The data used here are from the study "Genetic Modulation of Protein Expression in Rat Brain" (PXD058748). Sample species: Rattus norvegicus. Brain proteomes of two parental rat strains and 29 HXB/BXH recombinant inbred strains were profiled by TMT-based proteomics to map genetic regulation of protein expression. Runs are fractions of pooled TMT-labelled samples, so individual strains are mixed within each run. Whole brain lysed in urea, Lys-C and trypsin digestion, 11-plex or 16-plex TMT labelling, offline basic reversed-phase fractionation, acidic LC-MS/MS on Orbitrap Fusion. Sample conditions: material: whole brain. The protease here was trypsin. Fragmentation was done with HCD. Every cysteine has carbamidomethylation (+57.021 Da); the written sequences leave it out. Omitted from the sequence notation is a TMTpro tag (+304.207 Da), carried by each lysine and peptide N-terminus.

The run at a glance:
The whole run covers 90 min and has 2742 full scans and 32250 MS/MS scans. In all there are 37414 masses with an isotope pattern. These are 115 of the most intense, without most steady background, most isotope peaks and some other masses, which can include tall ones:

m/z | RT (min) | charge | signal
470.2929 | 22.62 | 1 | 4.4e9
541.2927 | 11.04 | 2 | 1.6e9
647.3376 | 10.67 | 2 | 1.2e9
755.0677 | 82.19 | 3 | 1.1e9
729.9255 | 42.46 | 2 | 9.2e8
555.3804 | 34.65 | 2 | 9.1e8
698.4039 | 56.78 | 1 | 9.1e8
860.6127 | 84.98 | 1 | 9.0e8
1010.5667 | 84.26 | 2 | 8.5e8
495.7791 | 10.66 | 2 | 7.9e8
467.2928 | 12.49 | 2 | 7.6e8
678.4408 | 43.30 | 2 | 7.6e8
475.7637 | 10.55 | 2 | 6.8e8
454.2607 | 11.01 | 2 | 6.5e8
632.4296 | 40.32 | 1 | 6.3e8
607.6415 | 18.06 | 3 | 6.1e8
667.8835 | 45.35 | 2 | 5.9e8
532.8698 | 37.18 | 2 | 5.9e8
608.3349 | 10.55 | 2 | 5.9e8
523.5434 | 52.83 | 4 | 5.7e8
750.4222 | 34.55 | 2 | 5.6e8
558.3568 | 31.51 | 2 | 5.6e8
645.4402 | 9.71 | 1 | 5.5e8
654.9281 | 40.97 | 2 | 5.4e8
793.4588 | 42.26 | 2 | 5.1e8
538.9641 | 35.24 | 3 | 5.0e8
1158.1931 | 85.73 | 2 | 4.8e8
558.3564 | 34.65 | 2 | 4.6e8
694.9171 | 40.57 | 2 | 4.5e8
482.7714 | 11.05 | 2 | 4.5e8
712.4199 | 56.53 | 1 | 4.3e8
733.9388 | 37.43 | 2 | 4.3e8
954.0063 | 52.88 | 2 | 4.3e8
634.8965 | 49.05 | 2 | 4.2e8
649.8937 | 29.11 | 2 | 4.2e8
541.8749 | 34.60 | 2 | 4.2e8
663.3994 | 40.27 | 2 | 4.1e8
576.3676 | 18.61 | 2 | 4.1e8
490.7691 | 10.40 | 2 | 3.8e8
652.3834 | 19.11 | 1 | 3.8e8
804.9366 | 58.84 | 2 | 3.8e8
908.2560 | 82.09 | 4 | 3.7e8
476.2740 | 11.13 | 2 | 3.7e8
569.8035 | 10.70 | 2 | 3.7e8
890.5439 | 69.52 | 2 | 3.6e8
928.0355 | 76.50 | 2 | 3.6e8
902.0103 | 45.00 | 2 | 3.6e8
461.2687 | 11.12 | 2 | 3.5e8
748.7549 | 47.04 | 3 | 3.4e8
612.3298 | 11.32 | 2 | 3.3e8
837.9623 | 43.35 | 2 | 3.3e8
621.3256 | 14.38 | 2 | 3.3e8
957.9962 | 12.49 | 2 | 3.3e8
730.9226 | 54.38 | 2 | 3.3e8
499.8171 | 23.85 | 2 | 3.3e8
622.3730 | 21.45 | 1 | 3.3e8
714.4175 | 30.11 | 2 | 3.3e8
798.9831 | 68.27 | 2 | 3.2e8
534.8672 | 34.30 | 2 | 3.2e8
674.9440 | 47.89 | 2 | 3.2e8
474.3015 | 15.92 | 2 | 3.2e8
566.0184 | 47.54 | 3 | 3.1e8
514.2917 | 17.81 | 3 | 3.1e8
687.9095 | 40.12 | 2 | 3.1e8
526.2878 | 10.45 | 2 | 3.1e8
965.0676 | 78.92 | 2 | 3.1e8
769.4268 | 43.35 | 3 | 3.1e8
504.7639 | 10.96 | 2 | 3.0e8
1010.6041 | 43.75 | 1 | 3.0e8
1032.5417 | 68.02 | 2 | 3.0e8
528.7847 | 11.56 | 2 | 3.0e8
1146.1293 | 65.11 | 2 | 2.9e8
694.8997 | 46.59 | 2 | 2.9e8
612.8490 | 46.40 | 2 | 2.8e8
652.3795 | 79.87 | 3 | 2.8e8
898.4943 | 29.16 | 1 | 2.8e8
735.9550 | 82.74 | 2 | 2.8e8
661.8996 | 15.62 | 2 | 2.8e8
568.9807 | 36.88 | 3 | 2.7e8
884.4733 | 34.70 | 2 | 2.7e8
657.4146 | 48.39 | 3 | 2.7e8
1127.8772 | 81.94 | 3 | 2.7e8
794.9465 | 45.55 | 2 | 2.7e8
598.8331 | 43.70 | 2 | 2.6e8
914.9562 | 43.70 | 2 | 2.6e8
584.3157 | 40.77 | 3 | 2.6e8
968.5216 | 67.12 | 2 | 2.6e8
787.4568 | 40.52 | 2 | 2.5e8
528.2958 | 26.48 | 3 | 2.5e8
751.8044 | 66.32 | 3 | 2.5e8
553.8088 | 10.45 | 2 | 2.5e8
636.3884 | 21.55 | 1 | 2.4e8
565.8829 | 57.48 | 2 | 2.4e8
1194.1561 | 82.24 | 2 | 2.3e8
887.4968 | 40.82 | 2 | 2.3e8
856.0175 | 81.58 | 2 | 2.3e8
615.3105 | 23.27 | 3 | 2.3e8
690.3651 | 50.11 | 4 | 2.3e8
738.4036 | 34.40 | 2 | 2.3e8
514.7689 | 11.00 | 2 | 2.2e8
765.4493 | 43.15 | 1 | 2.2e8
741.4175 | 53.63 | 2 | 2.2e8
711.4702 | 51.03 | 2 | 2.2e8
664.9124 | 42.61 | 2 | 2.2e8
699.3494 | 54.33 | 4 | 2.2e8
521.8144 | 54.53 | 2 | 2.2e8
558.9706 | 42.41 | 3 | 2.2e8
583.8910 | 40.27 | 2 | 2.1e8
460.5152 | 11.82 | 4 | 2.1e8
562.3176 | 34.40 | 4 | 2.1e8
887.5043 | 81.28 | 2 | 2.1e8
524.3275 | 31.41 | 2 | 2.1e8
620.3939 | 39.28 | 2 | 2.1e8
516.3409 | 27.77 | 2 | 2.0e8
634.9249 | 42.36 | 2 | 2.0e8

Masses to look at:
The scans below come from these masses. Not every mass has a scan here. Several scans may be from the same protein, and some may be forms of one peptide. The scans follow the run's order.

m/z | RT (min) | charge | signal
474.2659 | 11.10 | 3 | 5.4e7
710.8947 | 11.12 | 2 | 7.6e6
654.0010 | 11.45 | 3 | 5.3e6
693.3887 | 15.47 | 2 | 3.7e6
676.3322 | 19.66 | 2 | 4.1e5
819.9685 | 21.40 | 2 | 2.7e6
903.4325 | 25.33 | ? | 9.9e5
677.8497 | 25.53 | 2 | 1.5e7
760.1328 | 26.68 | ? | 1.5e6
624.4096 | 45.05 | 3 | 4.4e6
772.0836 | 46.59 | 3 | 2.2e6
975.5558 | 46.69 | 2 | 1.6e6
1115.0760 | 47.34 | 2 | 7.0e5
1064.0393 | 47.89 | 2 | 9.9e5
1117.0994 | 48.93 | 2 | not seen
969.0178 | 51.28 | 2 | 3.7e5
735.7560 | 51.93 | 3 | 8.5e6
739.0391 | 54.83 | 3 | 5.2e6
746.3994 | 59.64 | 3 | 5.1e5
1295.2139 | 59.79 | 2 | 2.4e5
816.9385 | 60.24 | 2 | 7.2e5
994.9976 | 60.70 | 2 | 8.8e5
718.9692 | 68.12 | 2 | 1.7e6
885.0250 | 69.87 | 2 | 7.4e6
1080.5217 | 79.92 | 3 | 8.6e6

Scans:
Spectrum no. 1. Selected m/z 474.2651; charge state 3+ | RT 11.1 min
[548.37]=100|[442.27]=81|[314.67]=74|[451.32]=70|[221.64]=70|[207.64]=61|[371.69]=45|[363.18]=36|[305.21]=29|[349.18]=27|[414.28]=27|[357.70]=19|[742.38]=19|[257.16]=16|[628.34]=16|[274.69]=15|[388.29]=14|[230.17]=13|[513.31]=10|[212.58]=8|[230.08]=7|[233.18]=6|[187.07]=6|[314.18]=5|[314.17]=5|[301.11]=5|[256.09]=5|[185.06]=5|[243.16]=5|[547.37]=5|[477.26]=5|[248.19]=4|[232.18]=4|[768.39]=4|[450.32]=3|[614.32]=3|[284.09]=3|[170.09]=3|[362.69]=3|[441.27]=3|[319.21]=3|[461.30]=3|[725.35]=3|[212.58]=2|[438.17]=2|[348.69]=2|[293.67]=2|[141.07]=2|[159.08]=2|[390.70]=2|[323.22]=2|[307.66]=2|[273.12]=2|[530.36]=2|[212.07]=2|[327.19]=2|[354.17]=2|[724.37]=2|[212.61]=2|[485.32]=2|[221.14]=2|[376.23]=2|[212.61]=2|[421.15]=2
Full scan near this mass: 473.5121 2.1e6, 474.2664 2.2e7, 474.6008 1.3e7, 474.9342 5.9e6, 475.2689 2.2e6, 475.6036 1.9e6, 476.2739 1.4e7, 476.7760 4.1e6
Annotated peaks:
- 159.08: int. AD-CO
- 187.07: int. AD
- 221.64: b1²⁺
- 230.08: int. DN
- 257.16: b2²⁺
- 274.69: y2²⁺
- 301.11: int. ADN
- 305.21: whole tag
- 314.67: b3²⁺
- 362.69: b4-H2O²⁺
- 363.18: b4-NH3²⁺
- 371.69: b4²⁺
- 414.28: a1
- 442.27: b1
- 451.32: y1
- 485.32: a2
- 513.31: b2
- 530.36: y2-H2O
- 548.37: y2
- 628.34: b3
- 724.37: b4-H2O
- 725.35: b4-NH3
- 742.38: b4
Proposed peptide: HADNMPK
Confidence: 98%
Not ruled out: none
From: Nck-associated protein 1 (Nckap1, P55161)

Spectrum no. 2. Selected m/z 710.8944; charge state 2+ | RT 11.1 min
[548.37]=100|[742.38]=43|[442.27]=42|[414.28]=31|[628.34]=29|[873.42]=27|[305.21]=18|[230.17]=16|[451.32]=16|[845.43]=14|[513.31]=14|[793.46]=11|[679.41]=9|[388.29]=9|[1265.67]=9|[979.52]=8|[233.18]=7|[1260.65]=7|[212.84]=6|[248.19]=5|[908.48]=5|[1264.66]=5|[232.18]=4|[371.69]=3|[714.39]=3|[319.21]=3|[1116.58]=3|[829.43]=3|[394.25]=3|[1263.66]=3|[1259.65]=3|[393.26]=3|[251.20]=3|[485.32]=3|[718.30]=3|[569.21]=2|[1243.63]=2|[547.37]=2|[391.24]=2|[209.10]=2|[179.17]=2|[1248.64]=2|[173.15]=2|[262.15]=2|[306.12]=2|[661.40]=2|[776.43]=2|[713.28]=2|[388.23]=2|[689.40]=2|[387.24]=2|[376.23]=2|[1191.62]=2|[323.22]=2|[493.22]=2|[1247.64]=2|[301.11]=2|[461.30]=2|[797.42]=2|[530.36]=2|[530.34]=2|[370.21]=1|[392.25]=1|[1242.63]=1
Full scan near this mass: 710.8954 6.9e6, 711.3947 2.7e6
Same neutral mass as scan 1, at another charge and at about the same time. Shared peaks include that scan's b1, b2, b3, b4, b4²⁺, y1 and y2.
Annotated peaks:
- 301.11: int. ADN
- 305.21: whole tag
- 371.69: b4²⁺
- 414.28: a1
- 442.27: b1
- 451.32: y1
- 485.32: a2
- 513.31: b2
- 530.36: y2-H2O
- 548.37: y2
- 628.34: b3
- 661.40: y3-H2O
- 679.41: y3
- 714.39: a4
- 742.38: b4
- 776.43: y4-NH3
- 793.46: y4
- 845.43: a5
- 873.42: b5
- 908.48: y5
- 979.52: y6
Proposed peptide: HADNMPK
Confidence: 99%
Not ruled out: none
From: Nck-associated protein 1 (Nckap1, P55161)

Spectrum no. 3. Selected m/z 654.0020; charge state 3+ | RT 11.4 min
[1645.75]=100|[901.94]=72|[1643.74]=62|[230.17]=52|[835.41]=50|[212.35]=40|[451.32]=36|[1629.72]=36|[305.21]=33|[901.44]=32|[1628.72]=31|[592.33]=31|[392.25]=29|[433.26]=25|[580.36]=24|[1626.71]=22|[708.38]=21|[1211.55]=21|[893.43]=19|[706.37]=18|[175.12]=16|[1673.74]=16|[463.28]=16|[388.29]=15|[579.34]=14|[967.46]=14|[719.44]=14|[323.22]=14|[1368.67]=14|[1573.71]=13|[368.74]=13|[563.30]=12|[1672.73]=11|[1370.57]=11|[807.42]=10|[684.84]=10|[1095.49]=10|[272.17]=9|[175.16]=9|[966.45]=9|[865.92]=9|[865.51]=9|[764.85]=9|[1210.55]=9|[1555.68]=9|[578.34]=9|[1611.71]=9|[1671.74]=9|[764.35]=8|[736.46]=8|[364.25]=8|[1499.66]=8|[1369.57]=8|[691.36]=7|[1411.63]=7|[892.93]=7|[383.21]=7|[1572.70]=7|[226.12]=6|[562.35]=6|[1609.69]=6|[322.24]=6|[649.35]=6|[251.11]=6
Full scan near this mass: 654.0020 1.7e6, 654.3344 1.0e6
Annotated peaks:
- 305.21: whole tag
- 364.25: a1
- 368.74: y3²⁺
- 392.25: b1
- 433.26: y4²⁺
- 451.32: y1
- 463.28: b2
- 562.35: y2-H2O
- 563.30: y6²⁺
- 580.36: y2
- 592.33: b3
- 649.35: b4
- 684.84: y9²⁺
- 706.37: b5
- 719.44: y3-NH3
- 736.46: y3
- 807.42: a6
- 835.41: b6
- 865.51: y4
- 966.45: b7
- 1095.49: b8
- 1368.67: y9
Proposed peptide: SAEGGEMEEREK
Confidence: 99%
Not ruled out: none
From: Plasma membrane calcium-transporting ATPase 3 (Atp2b3, Q64568)

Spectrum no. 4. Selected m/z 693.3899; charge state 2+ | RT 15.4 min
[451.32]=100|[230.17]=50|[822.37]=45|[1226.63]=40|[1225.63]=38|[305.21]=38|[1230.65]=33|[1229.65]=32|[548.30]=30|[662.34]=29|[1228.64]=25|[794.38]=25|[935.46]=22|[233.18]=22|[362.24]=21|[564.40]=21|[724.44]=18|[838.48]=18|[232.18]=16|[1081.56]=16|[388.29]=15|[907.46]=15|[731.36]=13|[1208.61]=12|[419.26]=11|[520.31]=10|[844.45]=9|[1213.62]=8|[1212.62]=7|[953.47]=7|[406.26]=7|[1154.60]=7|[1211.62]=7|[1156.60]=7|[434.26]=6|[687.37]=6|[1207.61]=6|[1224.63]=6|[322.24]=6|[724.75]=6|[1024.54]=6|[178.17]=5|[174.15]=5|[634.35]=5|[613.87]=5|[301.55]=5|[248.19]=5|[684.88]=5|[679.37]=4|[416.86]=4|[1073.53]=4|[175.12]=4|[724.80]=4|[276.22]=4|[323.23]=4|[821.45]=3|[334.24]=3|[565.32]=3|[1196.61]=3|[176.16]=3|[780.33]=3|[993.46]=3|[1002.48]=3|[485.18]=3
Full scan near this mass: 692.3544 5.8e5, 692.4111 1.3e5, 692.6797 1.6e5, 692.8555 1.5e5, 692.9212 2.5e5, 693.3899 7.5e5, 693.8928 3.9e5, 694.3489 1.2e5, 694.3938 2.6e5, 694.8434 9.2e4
Annotated peaks:
- 305.21: whole tag
- 334.24: a1
- 362.24: b1
- 419.26: b2
- 451.32: y1
- 520.31: a3
- 548.30: b3
- 564.40: y2
- 634.35: a4
- 662.34: b4
- 684.88: p-NH3²⁺
- 724.44: y3
- 794.38: a5
- 821.45: y4-NH3
- 822.37: b5
- 838.48: y4
- 907.46: a6
- 935.46: b6
- 1024.54: y6
Proposed peptide: GGENCIK
Confidence: 98%
Not ruled out: none
From: Alpha-1-macroglobulin (A1m, Q63041)

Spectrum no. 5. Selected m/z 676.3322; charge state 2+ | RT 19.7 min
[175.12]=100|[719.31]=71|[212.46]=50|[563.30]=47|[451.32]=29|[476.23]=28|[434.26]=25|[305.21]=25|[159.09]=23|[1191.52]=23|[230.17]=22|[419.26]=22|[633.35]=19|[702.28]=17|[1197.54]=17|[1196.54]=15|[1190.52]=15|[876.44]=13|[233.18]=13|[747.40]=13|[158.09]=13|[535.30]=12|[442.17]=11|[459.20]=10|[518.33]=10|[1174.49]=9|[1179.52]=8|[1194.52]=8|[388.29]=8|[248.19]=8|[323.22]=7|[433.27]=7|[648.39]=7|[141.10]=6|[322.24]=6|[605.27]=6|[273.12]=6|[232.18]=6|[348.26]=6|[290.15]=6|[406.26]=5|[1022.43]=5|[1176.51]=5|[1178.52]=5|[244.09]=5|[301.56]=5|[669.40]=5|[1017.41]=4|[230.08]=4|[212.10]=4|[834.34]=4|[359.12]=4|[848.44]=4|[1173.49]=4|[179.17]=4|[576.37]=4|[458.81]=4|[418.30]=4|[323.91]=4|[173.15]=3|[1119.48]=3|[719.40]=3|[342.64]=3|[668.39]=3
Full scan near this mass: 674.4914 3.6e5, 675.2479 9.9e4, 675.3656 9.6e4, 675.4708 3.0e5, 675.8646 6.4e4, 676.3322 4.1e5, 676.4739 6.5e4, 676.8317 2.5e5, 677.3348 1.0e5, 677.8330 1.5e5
Annotated peaks:
- 158.09: y1-NH3
- 159.09: imm W
- 175.12: y1
- 230.08: int. DN
- 244.09: int. NE
- 273.12: y2-NH3
- 290.15: y2
- 305.21: whole tag
- 359.12: int. DNE
- 419.26: b1
- 459.20: y3-NH3
- 476.23: y3
- 518.33: b2
- 605.27: y4
- 633.35: b3
- 702.28: y5-NH3
- 719.31: y5
- 719.40: a4
- 747.40: b4
- 834.34: y6
- 848.44: a5
- 876.44: b5
Proposed peptide: NVDNEWDR
Confidence: 99%
Not ruled out: none
From: YLP motif-containing protein 1 (Ylpm1, A0A0G2JYQ3)

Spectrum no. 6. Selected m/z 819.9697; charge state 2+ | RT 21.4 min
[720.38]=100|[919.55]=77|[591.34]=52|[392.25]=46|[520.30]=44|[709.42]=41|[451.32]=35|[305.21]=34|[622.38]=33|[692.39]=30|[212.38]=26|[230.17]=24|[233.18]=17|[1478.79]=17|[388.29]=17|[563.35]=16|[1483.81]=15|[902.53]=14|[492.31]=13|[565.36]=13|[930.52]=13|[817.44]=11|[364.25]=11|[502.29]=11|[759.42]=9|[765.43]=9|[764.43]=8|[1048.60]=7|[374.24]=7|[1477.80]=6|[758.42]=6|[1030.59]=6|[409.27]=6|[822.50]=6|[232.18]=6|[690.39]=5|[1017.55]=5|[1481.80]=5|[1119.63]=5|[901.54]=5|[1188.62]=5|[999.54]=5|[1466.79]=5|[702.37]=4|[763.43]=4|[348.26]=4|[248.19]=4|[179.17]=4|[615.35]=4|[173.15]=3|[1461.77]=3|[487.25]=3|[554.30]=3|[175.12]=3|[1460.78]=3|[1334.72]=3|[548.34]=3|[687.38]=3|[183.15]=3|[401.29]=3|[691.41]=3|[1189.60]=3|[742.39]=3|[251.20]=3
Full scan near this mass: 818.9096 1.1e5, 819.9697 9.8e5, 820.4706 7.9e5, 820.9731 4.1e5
Annotated peaks:
- 305.21: whole tag
- 364.25: a1
- 392.25: b1
- 451.32: y1
- 492.31: a2
- 502.29: b2-H2O
- 520.30: b2
- 548.34: y2-NH3
- 563.35: a3
- 565.36: y2
- 591.34: b3
- 615.35: y9-H2O²⁺
- 622.38: y3
- 691.41: y4-H2O
- 692.39: y4-NH3
- 702.37: b4-H2O
- 709.42: y4
- 720.38: b4
- 817.44: b5
- 822.50: y5
- 901.54: y6-H2O
- 902.53: y6-NH3
- 919.55: y6
- 930.52: b6
- 999.54: b7-H2O
- 1017.55: b7
- 1030.59: y7-H2O
- 1048.60: y7
- 1119.63: y8
- 1188.62: b9
Proposed peptide: SQAEPLSGNK
Confidence: 99%
Not ruled out: none
From: YLP motif-containing protein 1 (Ylpm1, A0A0G2JYQ3)

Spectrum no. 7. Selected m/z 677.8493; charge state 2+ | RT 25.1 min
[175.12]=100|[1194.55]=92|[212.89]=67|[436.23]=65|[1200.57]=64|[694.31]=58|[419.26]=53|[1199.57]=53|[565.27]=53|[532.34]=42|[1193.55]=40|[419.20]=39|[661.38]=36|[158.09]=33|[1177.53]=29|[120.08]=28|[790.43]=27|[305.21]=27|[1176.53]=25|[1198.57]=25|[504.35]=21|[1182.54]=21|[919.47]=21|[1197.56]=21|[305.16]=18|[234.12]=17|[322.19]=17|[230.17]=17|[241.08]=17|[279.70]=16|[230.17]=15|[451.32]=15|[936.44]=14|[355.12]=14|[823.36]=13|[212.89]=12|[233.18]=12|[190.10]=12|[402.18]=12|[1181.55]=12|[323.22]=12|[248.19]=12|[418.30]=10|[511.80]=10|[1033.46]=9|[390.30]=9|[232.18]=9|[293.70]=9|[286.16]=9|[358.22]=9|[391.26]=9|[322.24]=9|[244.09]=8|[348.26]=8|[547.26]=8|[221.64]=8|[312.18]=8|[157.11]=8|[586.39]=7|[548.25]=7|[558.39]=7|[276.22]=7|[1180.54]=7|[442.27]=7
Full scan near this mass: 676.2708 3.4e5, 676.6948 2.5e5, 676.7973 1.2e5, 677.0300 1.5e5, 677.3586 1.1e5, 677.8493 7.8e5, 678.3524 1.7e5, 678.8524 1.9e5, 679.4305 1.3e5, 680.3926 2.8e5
Annotated peaks:
- 120.08: imm F
- 157.11: y1-H2O
- 158.09: y1-NH3
- 175.12: y1
- 244.09: int. EN
- 305.16: y2-NH3
- 305.21: whole tag
- 322.19: y2
- 391.26: a1
- 419.20: y3-NH3
- 419.26: b1
- 436.23: y3
- 504.35: a2
- 532.34: b2
- 547.26: y4-H2O
- 548.25: y4-NH3
- 565.27: y4
- 661.38: b3
- 694.31: y5
- 790.43: b4
- 823.36: y6
- 919.47: b5
- 936.44: y7
Proposed peptide: NIEEENFR
Confidence: 99%
Not ruled out: none
From: Zinc finger CCCH domain-containing protein 14 (Zc3h14, Q7TMD5)

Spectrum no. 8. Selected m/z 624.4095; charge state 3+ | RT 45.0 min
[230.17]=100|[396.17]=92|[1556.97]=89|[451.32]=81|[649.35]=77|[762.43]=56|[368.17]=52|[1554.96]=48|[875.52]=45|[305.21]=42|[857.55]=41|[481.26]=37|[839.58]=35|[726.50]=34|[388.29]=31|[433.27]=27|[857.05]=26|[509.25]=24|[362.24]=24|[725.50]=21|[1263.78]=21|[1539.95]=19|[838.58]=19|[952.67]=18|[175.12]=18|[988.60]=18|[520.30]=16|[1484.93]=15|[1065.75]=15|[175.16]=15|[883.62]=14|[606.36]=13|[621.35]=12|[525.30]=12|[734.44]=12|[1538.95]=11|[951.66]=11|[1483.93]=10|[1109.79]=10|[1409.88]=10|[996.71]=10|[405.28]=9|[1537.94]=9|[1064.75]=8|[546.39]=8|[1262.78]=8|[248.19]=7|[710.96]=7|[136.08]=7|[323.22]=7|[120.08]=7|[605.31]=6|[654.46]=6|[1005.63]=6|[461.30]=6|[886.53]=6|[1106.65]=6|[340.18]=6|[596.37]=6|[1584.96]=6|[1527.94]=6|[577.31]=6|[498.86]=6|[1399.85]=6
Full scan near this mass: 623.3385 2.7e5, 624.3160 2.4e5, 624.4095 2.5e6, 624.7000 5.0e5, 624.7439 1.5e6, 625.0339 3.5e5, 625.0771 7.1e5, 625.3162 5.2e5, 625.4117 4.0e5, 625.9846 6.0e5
Annotated peaks:
- 305.21: whole tag
- 362.24: b1
- 405.28: a2
- 433.27: b2
- 451.32: y1
- 498.86: y3²⁺
- 520.30: b3
- 621.35: a4
- 649.35: b4
- 710.96: b8²⁺
- 734.44: a5
- 762.43: b5
- 875.52: b6
- 883.62: y2
- 988.60: b7
- 996.71: y3
- 1109.79: y4
Proposed peptide: GASEILLKK
Confidence: 55%
Not ruled out: GASEIILKK (prob. 40%)
The sequence fits with Ile and with Leu.
From: Plasma membrane calcium-transporting ATPase 3 (Atp2b3, Q64568) (or a close relative)

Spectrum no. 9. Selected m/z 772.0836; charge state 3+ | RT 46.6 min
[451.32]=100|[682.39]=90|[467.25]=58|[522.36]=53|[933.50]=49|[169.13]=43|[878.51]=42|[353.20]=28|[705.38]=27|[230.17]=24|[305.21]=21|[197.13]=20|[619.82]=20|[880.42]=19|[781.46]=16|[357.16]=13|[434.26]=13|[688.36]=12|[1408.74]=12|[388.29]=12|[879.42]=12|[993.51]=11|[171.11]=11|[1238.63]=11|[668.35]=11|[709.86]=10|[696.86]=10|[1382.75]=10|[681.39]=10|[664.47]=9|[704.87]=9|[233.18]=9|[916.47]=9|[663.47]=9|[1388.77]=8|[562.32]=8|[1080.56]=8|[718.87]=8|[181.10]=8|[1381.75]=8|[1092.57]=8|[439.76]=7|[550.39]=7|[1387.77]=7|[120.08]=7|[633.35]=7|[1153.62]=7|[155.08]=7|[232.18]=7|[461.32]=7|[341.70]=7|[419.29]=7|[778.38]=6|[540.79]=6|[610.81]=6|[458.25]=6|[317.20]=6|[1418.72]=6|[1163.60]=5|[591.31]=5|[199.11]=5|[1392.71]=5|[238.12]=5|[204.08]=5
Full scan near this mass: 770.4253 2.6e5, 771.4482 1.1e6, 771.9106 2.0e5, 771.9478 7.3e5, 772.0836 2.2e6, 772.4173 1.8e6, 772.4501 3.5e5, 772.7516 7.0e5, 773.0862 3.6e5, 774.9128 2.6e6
Annotated peaks:
- 120.08: imm F
- 155.08: int. GP
- 169.13: int. PV-CO
- 171.11: int. PT-CO
- 181.10: int. PT-H2O
- 197.13: int. PV
- 199.11: int. PT
- 305.21: whole tag
- 341.70: y3²⁺
- 353.20: b3²⁺
- 357.16: int. PVC
- 439.76: y5²⁺
- 451.32: y1
- 458.25: b5-H2O²⁺
- 461.32: b1
- 467.25: b5²⁺
- 522.36: y2
- 540.79: b6²⁺
- 591.31: b7²⁺
- 610.81: b8-H2O²⁺
- 619.82: b8²⁺
- 668.35: b9²⁺
- 682.39: y3
- 688.36: b3-NH3
- 705.38: b3
- 709.86: b10-H2O²⁺
- 718.87: b10²⁺
- 781.46: y4
- 878.51: y5
- 916.47: b5-NH3
- 933.50: b5
- 1080.56: b6
- 1163.60: b7-H2O
- 1238.63: b8
- 1381.75: y10
- 1382.75: y10 iso1
- 1418.72: b10-H2O
Proposed peptide: REDIDFTGPTPVCAK
Confidence: 99%
Not ruled out: none
From: leucine--tRNA ligase (Lars2, A0A8I5ZU78)

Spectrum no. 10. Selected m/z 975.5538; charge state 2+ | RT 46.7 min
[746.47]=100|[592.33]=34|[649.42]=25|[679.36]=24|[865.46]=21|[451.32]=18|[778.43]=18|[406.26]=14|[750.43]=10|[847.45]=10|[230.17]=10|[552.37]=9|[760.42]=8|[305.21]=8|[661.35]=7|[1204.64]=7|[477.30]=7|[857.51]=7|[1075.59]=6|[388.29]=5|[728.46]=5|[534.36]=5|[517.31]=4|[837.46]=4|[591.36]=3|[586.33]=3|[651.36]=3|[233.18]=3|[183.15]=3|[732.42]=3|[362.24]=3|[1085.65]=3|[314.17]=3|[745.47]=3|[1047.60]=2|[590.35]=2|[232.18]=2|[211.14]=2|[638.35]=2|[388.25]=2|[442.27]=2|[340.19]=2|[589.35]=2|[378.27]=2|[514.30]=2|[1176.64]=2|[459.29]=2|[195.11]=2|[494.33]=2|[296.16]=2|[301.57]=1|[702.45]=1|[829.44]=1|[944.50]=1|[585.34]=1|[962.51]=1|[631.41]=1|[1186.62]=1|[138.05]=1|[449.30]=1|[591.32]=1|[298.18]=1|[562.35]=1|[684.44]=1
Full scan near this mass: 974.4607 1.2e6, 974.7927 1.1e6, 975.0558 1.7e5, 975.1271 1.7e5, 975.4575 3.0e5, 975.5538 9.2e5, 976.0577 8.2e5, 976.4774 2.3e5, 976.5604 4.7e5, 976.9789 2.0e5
Annotated peaks:
- 183.15: int. PL-CO
- 195.11: int. PP
- 211.14: int. PL
- 296.16: int. PPT
- 298.18: int. SPL
- 305.21: whole tag
- 340.19: int. PLE
- 378.27: a1
- 406.26: b1
- 449.30: a2
- 451.32: y1
- 459.29: b2-H2O
- 477.30: b2
- 534.36: y2-H2O
- 552.37: y2
- 592.33: b3
- 631.41: y3-H2O
- 649.42: y3
- 651.36: a4
- 661.35: b4-H2O
- 679.36: b4
- 728.46: y4-H2O
- 746.47: y4
- 750.43: a5
- 760.42: b5-H2O
- 778.43: b5
- 837.46: a6
- 847.45: b6-H2O
- 857.51: y5-H2O
- 865.46: b6
- 944.50: b7-H2O
- 962.51: b7
- 1047.60: a8
- 1075.59: b8
- 1085.65: y7
- 1176.64: a9
- 1186.62: b9-H2O
- 1204.64: b9
Proposed peptide: TADSVSPLEPPTK
Confidence: 99%
Not ruled out: none
From: Synergin gamma (Synrg, Q9JKC9)

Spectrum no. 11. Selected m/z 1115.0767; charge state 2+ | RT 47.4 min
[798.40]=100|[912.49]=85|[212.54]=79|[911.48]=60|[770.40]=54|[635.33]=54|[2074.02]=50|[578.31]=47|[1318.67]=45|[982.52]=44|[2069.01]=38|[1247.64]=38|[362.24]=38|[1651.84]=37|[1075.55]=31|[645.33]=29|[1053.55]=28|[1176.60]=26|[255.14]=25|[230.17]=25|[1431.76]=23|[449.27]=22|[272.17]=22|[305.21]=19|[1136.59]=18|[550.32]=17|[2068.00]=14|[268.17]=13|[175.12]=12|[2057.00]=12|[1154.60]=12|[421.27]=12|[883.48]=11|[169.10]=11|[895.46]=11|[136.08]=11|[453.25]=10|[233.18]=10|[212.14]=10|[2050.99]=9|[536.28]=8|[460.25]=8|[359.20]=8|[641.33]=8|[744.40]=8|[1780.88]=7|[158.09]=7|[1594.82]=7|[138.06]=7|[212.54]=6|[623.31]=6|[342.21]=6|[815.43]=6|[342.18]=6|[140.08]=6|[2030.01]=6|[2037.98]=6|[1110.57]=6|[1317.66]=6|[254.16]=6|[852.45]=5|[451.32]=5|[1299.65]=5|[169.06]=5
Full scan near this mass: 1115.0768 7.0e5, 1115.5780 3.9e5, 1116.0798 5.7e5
Annotated peaks:
- 136.08: imm Y
- 158.09: y1-NH3
- 169.10: int. PA
- 175.12: y1
- 254.16: y2-H2O
- 255.14: y2-NH3
- 268.17: int. PAV
- 272.17: y2
- 305.21: whole tag
- 342.18: y3-NH3
- 359.20: y3
- 362.24: b1
- 421.27: a2
- 449.27: b2
- 453.25: int. PAVGQ
- 460.25: y4
- 550.32: a3
- 578.31: b3
- 635.33: b4
- 645.33: y6
- 744.40: y7
- 770.40: a5
- 798.40: b5
- 815.43: y8
- 883.48: a6
- 895.46: y9-NH3
- 911.48: b6
- 912.49: y9
- 982.52: b7
- 1053.55: b8
- 1075.55: y10
- 1136.59: b9-H2O
- 1154.60: b9
- 1176.60: y11
- 1247.64: y12
- 1299.65: b10-H2O
- 1317.66: b10
- 1318.67: y13
- 1431.76: y14
- 1594.82: y15
- 1651.84: y16
- 1780.88: y17
Proposed peptide: GSEGYLAATYPAVGQTSPR
Confidence: 99%
Not ruled out: none
From: Neurofibromin (Nf1, P97526)

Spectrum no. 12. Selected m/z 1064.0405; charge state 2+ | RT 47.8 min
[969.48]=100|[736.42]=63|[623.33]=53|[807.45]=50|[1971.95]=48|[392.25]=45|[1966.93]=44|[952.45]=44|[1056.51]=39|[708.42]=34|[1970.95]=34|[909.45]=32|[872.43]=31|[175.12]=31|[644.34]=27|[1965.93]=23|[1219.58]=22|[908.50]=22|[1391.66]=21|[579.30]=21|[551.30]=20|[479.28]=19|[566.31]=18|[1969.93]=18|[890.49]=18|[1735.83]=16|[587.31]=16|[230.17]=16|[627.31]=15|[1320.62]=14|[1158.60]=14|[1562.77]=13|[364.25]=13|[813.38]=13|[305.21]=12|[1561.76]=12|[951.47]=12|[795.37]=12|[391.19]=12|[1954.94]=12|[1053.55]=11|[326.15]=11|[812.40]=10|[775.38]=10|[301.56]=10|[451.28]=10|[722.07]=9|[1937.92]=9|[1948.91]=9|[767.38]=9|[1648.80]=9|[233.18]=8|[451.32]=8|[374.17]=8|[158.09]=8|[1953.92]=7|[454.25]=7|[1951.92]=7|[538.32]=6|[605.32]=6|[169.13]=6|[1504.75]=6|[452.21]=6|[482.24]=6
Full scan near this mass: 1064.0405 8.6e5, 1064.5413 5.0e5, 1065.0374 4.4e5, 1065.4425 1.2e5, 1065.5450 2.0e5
Annotated peaks:
- 158.09: y1-NH3
- 175.12: y1
- 305.21: whole tag
- 326.15: int. PPM
- 364.25: a1
- 374.17: y3-NH3
- 391.19: y3
- 392.25: b1
- 451.28: a2
- 479.28: b2
- 482.24: int. PMGPV
- 538.32: a3
- 566.31: b3
- 579.30: int. PPMGPV
- 587.31: y5
- 605.32: b4-H2O
- 623.33: b4
- 627.31: y6-NH3
- 644.34: y6
- 708.42: a5
- 736.42: b5
- 775.38: y7
- 807.45: b6
- 872.43: y8
- 890.49: b7-H2O
- 908.50: b7
- 951.47: y9-H2O
- 952.45: y9-NH3
- 969.48: y9
- 1053.55: b8-H2O
- 1056.51: y10
- 1158.60: b9
- 1219.58: y11
- 1320.62: y12
- 1391.66: y13
- 1504.75: y14
- 1561.76: y15
- 1562.77: y15 iso1
- 1648.80: y16
- 1735.83: y17
Proposed peptide: SSSGLATYSPPMGPVSER
Confidence: 99%
Not ruled out: none
From: Neurofibromin (Nf1, P97526)

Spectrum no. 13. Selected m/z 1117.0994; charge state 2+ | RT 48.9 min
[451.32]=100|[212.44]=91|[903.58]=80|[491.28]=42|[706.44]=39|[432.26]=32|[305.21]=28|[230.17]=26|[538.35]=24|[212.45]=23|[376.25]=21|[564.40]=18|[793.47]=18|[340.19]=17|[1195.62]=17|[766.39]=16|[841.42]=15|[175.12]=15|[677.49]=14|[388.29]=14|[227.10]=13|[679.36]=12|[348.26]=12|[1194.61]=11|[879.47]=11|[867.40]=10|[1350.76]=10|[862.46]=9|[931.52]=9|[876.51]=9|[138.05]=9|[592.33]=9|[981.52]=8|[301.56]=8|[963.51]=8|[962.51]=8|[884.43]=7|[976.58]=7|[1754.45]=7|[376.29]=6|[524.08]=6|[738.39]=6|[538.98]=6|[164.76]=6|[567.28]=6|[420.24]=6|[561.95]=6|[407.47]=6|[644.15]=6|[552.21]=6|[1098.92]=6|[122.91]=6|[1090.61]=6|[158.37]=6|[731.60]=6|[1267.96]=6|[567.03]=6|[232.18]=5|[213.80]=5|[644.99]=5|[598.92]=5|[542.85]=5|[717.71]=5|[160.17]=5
Annotated peaks:
- 305.21: whole tag
- 348.26: a1
- 376.25: b1
- 451.32: y1
- 491.28: b2
- 538.35: y2
- 592.33: b3
- 679.36: b4
- 706.44: y4
- 738.39: a5
- 766.39: b5
- 793.47: y5
- 876.51: y6-CH4SO
- 879.47: b6
- 962.51: b7-H2O
- 963.51: b7-H2O iso1
- 1194.61: b9
- 1195.62: b9 iso1
Proposed peptide: ADTSSLTVDVM(+15.99)SPASK
Confidence: 99%
Not ruled out: none
From: Golgi reassembly-stacking protein 2 (Gorasp2, Q9R064)

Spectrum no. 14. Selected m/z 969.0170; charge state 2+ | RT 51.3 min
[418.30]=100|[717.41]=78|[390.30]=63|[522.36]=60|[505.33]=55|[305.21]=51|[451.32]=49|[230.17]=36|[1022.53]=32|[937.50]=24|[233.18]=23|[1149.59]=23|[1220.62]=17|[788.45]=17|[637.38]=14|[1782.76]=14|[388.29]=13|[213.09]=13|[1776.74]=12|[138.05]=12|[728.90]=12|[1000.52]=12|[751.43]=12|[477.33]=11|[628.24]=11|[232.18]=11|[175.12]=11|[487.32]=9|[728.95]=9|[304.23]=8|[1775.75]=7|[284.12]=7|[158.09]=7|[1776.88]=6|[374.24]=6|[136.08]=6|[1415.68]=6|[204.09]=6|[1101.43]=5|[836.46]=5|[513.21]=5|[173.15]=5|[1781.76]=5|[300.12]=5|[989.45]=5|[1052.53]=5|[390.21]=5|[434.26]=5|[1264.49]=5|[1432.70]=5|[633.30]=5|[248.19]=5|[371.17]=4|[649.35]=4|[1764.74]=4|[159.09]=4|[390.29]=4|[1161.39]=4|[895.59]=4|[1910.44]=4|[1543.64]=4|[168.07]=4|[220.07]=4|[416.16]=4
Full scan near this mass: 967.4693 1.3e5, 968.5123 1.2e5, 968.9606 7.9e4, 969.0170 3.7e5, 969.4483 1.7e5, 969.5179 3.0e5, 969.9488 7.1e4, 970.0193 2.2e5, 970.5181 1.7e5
Annotated peaks:
- 159.09: imm W
- 213.09: int. PD
- 284.12: int. PDA
- 300.12: int. SPD
- 305.21: whole tag
- 390.30: a1
- 416.16: int. DWN
- 418.30: b1
- 451.32: y1
- 477.33: a2
- 487.32: b2-H2O
- 505.33: b2
- 513.21: int. PDWN
- 522.36: y2
- 628.24: int. PDWND
- 637.38: y3
- 717.41: b4
- 751.43: y4
- 788.45: b5
- 937.50: y5
- 1000.52: b7
- 1052.53: y6
- 1149.59: y7
- 1220.62: y8
- 1415.68: b10
- 1432.70: y10
Proposed peptide: LSPDAPDWNDAK
Confidence: 99%
Not ruled out: none
From: FYVE, RhoGEF and PH domain-containing protein 4 (Fgd4, O88387)

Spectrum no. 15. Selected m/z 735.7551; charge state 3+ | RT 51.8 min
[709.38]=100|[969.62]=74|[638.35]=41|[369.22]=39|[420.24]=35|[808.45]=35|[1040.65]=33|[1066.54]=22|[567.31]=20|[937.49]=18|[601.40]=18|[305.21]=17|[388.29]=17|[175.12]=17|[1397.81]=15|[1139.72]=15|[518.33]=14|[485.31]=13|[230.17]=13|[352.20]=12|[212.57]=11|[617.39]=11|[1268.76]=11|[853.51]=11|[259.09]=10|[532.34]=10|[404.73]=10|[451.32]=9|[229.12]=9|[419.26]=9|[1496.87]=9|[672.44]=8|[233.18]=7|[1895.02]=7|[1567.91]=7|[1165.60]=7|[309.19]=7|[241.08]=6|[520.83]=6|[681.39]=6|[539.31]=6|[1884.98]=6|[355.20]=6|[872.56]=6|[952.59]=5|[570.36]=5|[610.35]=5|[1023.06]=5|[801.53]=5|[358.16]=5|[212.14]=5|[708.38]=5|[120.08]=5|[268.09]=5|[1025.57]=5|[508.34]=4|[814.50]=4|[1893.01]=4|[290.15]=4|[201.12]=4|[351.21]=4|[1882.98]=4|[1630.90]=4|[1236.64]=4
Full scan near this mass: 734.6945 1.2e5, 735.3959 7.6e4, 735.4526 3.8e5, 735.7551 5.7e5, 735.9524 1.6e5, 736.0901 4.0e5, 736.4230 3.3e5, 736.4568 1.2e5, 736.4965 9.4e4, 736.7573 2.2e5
Annotated peaks:
- 120.08: imm F
- 175.12: y1
- 201.12: int. VE-CO
- 229.12: int. VE
- 241.08: int. EE-H2O
- 259.09: int. EE
- 290.15: int. FAA
- 305.21: whole tag
- 351.21: y3-H2O
- 352.20: y3-NH3
- 358.16: int. VEE
- 369.22: y3
- 420.24: b1
- 485.31: y6²⁺
- 520.83: y7²⁺
- 539.31: a2
- 567.31: b2
- 570.36: y8²⁺
- 601.40: int. PAK
- 610.35: a3
- 638.35: b3
- 672.44: int. APAK
- 681.39: a4
- 709.38: b4
- 801.53: y4
- 808.45: b5
- 872.56: y5
- 937.49: b6
- 952.59: y6-NH3
- 969.62: y6
- 1040.65: y7
- 1066.54: b7
- 1139.72: y8
- 1165.60: b8
- 1236.64: b9
- 1268.76: y9
- 1397.81: y10
- 1496.87: y11
- 1567.91: y12
Proposed peptide: DFAAVEEVAPAKPPR
Confidence: 99%
Not ruled out: none
From: WD repeat-containing protein 44 (Wdr44, Q9R037)

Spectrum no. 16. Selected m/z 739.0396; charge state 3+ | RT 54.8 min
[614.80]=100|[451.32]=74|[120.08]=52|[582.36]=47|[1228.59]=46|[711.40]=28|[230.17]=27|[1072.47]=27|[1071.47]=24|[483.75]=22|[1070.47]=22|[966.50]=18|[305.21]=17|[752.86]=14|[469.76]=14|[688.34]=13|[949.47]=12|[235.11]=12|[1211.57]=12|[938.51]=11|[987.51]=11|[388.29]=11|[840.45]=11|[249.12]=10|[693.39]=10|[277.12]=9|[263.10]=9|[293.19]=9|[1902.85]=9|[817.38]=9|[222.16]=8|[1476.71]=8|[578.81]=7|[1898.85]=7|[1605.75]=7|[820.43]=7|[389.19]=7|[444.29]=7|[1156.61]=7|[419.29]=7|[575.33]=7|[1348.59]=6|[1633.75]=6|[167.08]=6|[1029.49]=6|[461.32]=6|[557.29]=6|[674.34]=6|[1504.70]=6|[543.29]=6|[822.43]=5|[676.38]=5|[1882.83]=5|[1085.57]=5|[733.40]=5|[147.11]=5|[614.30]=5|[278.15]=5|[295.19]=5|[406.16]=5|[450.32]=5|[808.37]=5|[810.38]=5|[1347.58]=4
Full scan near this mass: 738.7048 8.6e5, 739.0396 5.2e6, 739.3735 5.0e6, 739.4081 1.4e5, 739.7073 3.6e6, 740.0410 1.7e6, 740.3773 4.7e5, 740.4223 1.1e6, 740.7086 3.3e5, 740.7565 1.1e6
Annotated peaks:
- 120.08: imm F
- 235.11: int. FD-CO
- 249.12: int. EF-CO
- 263.10: int. FD
- 277.12: int. EF
- 305.21: whole tag
- 406.16: int. FEE
- 451.32: y1
- 461.32: b1
- 483.75: b6²⁺
- 557.29: b7²⁺
- 575.33: b2-NH3
- 582.36: y2
- 614.80: b8²⁺
- 676.38: b3-NH3
- 688.34: b9²⁺
- 693.39: y3-H2O
- 711.40: y3
- 733.40: b4-NH3
- 752.86: b10²⁺
- 808.37: b11-H2O²⁺
- 817.38: b11²⁺
- 820.43: b5-NH3
- 822.43: y4-H2O
- 840.45: y4
- 938.51: a6
- 949.47: b6-NH3
- 966.50: b6
- 987.51: y5
- 1211.57: b8-NH3
- 1228.59: b8
- 1476.71: a10
- 1504.70: b10
- 1605.75: y11-H2O
- 1633.75: b11
Proposed peptide: RMTGSEFDFEEMK
Confidence: 99%
Not ruled out: none
From: Rab GDP dissociation inhibitor beta (Gdi2, P50399)

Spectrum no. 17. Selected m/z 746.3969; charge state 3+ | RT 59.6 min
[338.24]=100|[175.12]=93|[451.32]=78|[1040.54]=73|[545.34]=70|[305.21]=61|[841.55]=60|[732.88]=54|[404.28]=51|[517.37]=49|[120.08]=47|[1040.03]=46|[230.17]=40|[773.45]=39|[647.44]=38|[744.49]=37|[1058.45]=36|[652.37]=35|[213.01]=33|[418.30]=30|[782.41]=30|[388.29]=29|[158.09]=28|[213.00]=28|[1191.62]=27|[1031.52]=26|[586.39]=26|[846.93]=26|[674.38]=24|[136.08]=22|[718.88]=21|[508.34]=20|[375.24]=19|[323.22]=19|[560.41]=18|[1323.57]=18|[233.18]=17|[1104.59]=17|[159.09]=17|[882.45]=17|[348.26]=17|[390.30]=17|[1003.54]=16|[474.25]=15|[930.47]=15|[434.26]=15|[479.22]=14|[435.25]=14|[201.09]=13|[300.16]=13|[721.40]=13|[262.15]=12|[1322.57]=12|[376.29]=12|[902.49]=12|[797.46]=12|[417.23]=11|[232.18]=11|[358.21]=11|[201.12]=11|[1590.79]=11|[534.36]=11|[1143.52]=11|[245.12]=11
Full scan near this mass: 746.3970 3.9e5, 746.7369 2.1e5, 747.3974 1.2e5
Annotated peaks:
- 158.09: y1-NH3
- 159.09: imm W
- 175.12: y1
- 245.12: y2-NH3
- 262.15: y2
- 300.16: int. VEA
- 305.21: whole tag
- 358.21: y3-NH3
- 375.24: y3
- 417.23: b4²⁺
- 474.25: b5²⁺
- 545.34: y5
- 674.38: y6
- 732.88: b10²⁺
- 773.45: y7
- 782.41: b11²⁺
- 846.93: b12²⁺
- 882.45: b13²⁺
- 902.49: y8
- 930.47: b5-NH3
- 1003.54: y9
- 1104.59: y10
- 1191.62: y11
- 1590.79: y15
Proposed peptide: WRGENVSTTEVEAVLSR
Confidence: 99%
Not ruled out: none
From: Long-chain fatty acid transport protein 1 (Slc27a1, P97849)

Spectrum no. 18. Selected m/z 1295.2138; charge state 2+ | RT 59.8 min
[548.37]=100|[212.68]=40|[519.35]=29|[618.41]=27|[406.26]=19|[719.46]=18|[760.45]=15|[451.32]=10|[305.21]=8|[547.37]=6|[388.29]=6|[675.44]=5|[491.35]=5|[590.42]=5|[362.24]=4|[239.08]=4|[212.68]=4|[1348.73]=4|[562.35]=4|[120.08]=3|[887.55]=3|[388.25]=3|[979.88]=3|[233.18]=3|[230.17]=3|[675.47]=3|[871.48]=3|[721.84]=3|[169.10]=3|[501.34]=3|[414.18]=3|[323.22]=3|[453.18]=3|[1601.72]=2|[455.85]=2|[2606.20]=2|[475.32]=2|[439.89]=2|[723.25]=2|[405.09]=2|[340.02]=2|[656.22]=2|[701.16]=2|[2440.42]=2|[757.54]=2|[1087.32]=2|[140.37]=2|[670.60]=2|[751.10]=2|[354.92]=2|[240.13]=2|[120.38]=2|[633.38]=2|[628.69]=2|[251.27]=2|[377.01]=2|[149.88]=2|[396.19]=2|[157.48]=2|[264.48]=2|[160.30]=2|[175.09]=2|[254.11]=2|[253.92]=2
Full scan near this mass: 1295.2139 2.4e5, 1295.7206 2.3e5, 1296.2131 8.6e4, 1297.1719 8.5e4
Annotated peaks:
- 169.10: int. PA
- 240.13: int. PAA
- 305.21: whole tag
- 406.26: b1
- 451.32: y1
- 491.35: a2
- 501.34: b2-H2O
- 519.35: b2
- 548.37: y2
- 590.42: a3
- 618.41: b3
- 719.46: b4
- 760.45: y4
- 871.48: y5-H2O
- 887.55: b6
- 1348.73: b11
Proposed peptide: TLVTPASASESPAALEPDPK
Confidence: 90%
Not ruled out: none
From: Receptor expression-enhancing protein 6 (Reep6, Q5XI60)

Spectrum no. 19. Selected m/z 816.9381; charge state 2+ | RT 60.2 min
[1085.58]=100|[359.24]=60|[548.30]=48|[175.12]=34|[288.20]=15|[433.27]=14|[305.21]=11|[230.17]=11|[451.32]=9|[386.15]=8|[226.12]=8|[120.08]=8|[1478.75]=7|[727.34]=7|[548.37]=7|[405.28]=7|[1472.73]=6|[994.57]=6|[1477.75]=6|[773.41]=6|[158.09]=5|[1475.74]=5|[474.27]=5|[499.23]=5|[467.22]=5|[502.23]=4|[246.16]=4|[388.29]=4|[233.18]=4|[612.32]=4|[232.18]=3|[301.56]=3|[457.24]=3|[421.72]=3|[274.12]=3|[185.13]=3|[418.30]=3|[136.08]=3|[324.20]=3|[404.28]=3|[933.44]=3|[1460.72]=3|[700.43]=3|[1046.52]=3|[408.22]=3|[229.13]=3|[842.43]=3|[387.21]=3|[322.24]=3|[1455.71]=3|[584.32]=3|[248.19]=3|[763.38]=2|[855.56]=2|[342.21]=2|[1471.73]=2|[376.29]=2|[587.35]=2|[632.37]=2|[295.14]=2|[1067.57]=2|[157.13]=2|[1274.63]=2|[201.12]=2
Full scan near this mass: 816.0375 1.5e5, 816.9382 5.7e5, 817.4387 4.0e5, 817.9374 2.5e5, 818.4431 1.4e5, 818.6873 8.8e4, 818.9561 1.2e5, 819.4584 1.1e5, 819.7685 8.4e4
Annotated peaks:
- 157.13: int. LA-CO
- 158.09: y1-NH3
- 175.12: y1
- 185.13: int. LA
- 226.12: int. PQ
- 229.13: y2-NH3
- 246.16: y2
- 274.12: int. CL
- 305.21: whole tag
- 342.21: y3-NH3
- 359.24: y3
- 386.15: int. PQC
- 387.21: int. CLL
- 405.28: a1
- 433.27: b1
- 457.24: y4-NH3
- 474.27: y4
- 499.23: int. PQCL
- 502.23: int. CLLD
- 548.30: b2
- 587.35: y5
- 612.32: int. PQCLL
- 700.43: y6
- 727.34: int. PQCLLD
- 773.41: b4
- 933.44: b5
- 1046.52: b6
- 1067.57: y9-H2O
- 1085.58: y9
- 1274.63: b8
Proposed peptide: QDPQCLLDLAR
Confidence: 99%
Not ruled out: none
From: non-specific serine/threonine protein kinase (Tp53rka, A6JXF6)

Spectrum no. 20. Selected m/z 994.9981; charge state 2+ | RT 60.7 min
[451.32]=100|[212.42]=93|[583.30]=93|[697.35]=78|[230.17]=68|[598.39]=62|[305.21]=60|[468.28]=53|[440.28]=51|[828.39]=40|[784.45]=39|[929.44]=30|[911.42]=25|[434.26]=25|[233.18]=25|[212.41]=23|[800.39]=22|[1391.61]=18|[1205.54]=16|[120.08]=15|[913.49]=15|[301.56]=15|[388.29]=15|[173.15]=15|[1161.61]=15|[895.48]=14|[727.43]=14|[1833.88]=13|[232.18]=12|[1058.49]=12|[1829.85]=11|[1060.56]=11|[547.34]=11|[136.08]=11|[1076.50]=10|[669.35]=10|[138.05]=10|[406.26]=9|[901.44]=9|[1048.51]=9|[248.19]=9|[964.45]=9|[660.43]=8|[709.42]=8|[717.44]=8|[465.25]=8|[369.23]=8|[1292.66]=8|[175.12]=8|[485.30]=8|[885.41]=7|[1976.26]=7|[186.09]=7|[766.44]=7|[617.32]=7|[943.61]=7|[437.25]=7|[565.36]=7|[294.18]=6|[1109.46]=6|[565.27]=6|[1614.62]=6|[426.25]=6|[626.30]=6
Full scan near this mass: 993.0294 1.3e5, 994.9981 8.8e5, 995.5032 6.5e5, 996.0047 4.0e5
Annotated peaks:
- 120.08: imm F
- 136.08: imm Y
- 305.21: whole tag
- 440.28: a1
- 451.32: y1
- 468.28: b1
- 583.30: b2
- 598.39: y2
- 669.35: a3
- 697.35: b3
- 709.42: y3-H2O
- 727.43: y3
- 766.44: y4-H2O
- 784.45: y4
- 800.39: a4
- 828.39: b4
- 895.48: y5-H2O
- 901.44: a5
- 911.42: b5-H2O
- 913.49: y5
- 929.44: b5
- 1048.51: a6
- 1058.49: b6-H2O
- 1060.56: y6
- 1076.50: b6
- 1161.61: y7
- 1205.54: b7
- 1292.66: y8
- 1391.61: b9
Proposed peptide: YDNMTFEGEFK
Confidence: 99%
Not ruled out: none
From: MORN repeat-containing protein 4 (Morn4, Q5BJS9)

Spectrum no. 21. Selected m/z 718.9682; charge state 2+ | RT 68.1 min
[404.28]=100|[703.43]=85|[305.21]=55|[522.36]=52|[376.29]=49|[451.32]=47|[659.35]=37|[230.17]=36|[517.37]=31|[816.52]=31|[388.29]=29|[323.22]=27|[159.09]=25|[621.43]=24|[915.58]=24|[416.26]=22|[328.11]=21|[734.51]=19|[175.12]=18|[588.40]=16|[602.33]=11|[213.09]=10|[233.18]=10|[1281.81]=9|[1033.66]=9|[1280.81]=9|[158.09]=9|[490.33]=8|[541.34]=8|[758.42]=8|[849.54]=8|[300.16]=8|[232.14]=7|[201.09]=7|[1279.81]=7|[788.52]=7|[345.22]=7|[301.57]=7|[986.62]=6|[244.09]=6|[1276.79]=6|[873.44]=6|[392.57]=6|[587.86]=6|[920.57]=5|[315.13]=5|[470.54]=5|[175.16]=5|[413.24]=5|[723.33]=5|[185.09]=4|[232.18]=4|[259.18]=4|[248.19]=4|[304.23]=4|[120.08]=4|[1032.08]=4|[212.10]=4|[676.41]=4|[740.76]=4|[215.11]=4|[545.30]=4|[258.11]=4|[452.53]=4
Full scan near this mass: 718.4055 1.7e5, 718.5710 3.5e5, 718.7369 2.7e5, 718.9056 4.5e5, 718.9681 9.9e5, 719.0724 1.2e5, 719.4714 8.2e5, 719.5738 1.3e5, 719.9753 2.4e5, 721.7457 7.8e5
Annotated peaks:
- 300.16: int. LAD
- 305.21: whole tag
- 376.29: a1
- 404.28: b1
- 413.24: int. LADI
- 451.32: y1
- 517.37: b2
- 522.36: y2
- 588.40: b3
- 621.43: y3
- 703.43: b4
- 734.51: y4
- 788.52: a5
- 816.52: b5
- 849.54: y5
- 915.58: b6
- 920.57: y6
- 986.62: b7
- 1033.66: y7
Proposed peptide: VLADIVAK
Confidence: 99%
Not ruled out: none
From: Dedicator of cytokinesis 10 (Dock10, A0ABK0KZN9)

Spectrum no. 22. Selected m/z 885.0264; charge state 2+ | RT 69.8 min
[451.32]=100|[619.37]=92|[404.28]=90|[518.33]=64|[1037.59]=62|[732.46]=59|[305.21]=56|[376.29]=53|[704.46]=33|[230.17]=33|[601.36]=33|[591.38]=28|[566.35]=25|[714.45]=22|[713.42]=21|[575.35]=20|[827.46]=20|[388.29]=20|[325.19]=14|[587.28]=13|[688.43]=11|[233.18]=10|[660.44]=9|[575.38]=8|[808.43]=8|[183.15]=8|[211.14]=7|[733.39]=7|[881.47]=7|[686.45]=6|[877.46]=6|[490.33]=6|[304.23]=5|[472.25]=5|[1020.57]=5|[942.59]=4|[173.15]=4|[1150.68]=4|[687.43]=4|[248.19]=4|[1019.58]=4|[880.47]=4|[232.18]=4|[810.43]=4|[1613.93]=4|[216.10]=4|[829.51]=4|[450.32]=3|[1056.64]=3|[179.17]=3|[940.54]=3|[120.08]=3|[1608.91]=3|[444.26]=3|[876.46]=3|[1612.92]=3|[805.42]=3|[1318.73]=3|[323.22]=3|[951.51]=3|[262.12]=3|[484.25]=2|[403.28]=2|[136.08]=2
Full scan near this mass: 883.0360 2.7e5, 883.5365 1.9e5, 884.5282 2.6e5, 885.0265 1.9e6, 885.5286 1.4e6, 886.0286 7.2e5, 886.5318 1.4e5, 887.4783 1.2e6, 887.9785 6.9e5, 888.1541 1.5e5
Annotated peaks:
- 120.08: imm F
- 183.15: int. LP-CO
- 211.14: int. LP
- 216.10: int. NT
- 262.12: int. NF
- 305.21: whole tag
- 325.19: int. PLN
- 376.29: a1
- 404.28: b1
- 451.32: y1
- 472.25: int. PLNF
- 490.33: a2
- 518.33: b2
- 566.35: y2
- 587.28: int. PLNFD
- 591.38: a3
- 601.36: b3-H2O
- 619.37: b3
- 704.46: a4
- 713.42: y3
- 714.45: b4-H2O
- 732.46: b4
- 810.43: y4-NH3
- 827.46: y4
- 829.51: b5
- 940.54: y5
- 942.59: b6
- 1019.58: y6-H2O
- 1020.57: y6-NH3
- 1037.59: y6
- 1056.64: b7
- 1150.68: y7
- 1318.73: b9
Proposed peptide: VNTLPLNFDK
Confidence: 99%
Not ruled out: none
From: Alpha-1-macroglobulin (A1m, Q63041)

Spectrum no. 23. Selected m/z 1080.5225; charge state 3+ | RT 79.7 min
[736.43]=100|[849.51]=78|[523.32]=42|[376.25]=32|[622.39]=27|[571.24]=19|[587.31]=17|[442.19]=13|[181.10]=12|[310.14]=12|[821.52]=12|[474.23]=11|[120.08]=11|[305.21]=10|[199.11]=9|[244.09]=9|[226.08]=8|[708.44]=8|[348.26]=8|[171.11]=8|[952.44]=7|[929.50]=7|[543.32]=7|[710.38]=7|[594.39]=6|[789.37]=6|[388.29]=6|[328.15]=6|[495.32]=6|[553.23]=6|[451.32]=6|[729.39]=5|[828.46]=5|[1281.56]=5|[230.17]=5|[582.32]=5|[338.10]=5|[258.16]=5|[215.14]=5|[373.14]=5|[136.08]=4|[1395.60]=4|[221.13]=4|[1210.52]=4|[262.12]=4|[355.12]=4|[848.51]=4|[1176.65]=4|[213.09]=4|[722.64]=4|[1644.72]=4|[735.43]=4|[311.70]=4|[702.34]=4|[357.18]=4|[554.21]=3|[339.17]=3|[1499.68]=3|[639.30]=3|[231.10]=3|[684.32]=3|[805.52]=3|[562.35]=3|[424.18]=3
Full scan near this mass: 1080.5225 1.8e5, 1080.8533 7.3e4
Annotated peaks:
- 120.08: imm F
- 136.08: imm Y
- 171.11: int. PT-CO
- 181.10: int. PT-H2O
- 199.11: int. PT
- 213.09: int. TE-H2O
- 215.14: int. LT
- 226.08: int. EN-H2O
- 231.10: int. TE
- 244.09: int. EN
- 258.16: y2-CH4SO
- 262.12: int. FN
- 305.21: whole tag
- 310.14: int. PTE-H2O
- 328.15: int. PTE
- 339.17: int. NEL-H2O
- 348.26: a1
- 355.12: int. ENE-H2O
- 357.18: int. NEL
- 373.14: int. ENE
- 376.25: b1
- 442.19: int. PTEN
- 474.23: y4-CH4SO
- 495.32: a2
- 523.32: b2
- 571.24: int. PTENE
- 587.31: y5-CH4SO
- 594.39: a3
- 622.39: b3
- 684.32: int. PTENEL
- 702.34: y6-CH4SO
- 708.44: a4
- 736.43: b4
- 789.37: y7-CH4SO
- 821.52: a5
- 849.51: b5
- 952.44: y8-CH4SO
- 1176.65: b8
- 1210.52: y10-CH4SO
- 1281.56: y11-CH4SO
- 1395.60: y12-CH4SO
Proposed peptide: AFVNLPTENELTFNAEEYSDISEM(+15.99)R
Confidence: 90%
Not ruled out: none
From: Nck-associated protein 1 (Nckap1, P55161)

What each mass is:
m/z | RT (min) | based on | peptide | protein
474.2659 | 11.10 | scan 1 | HADNMPK | Nckap1
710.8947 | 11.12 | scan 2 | HADNMPK | Nckap1
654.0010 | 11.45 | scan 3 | SAEGGEMEEREK | Atp2b3
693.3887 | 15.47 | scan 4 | GGENCIK | A1m
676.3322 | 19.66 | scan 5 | NVDNEWDR | Ylpm1
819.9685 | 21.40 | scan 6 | SQAEPLSGNK | Ylpm1
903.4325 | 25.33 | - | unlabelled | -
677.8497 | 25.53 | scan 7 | NIEEENFR | Zc3h14
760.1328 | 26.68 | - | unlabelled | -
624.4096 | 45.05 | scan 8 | GASEILLKK (I or L uncertain) | Atp2b3 (or a close relative)
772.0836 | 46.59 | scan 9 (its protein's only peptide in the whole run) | REDIDFTGPTPVCAK | Lars2 (rests on one peptide)
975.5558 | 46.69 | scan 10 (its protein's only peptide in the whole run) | TADSVSPLEPPTK | Synrg (rests on one peptide)
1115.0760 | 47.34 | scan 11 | GSEGYLAATYPAVGQTSPR | Nf1
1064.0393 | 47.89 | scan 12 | SSSGLATYSPPMGPVSER | Nf1
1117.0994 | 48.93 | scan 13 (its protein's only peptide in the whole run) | ADTSSLTVDVM(+15.99)SPASK | Gorasp2 (rests on one peptide)
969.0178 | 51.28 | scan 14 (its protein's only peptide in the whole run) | LSPDAPDWNDAK | Fgd4 (rests on one peptide)
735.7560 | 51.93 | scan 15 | DFAAVEEVAPAKPPR | Wdr44
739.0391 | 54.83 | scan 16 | RMTGSEFDFEEMK | Gdi2
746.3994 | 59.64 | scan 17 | WRGENVSTTEVEAVLSR | Slc27a1
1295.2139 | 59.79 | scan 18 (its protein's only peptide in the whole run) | TLVTPASASESPAALEPDPK | Reep6 (rests on one peptide)
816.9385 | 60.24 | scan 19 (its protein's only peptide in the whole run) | QDPQCLLDLAR | Tp53rka (rests on one peptide)
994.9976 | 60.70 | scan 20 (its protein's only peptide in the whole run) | YDNMTFEGEFK | Morn4 (rests on one peptide)
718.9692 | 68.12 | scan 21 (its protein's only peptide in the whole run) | VLADIVAK | Dock10 (rests on one peptide)
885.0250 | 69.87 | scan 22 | VNTLPLNFDK | A1m
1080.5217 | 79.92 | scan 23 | AFVNLPTENELTFNAEEYSDISEM(+15.99)R | Nckap1

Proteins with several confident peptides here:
- Scans 1, 2 and 23: 2 peptides of Nck-associated protein 1 (Nckap1, P55161). These scans cover residues 388-394 and 813-837 of its 1128 residues.
- Scans 3 and 8: 2 peptides of Plasma membrane calcium-transporting ATPase 3 (Atp2b3, Q64568). These scans cover residues 336-347 and 600-608 of its 1258 residues. 1 of the peptides could also come from a close relative.
- Scans 4 and 22: 2 peptides of Alpha-1-macroglobulin (A1m, Q63041). These scans cover residues 638-644 and 1369-1378 of its 1500 residues.
- Scans 5 and 6: 2 peptides of YLP motif-containing protein 1 (Ylpm1, A0A0G2JYQ3). These scans cover residues 839-848 and 1286-1293 of its 2131 residues.
- Scans 11 and 12: 2 peptides of Neurofibromin (Nf1, P97526). These scans cover residues 858-875 and 2480-2498 of its 2820 residues.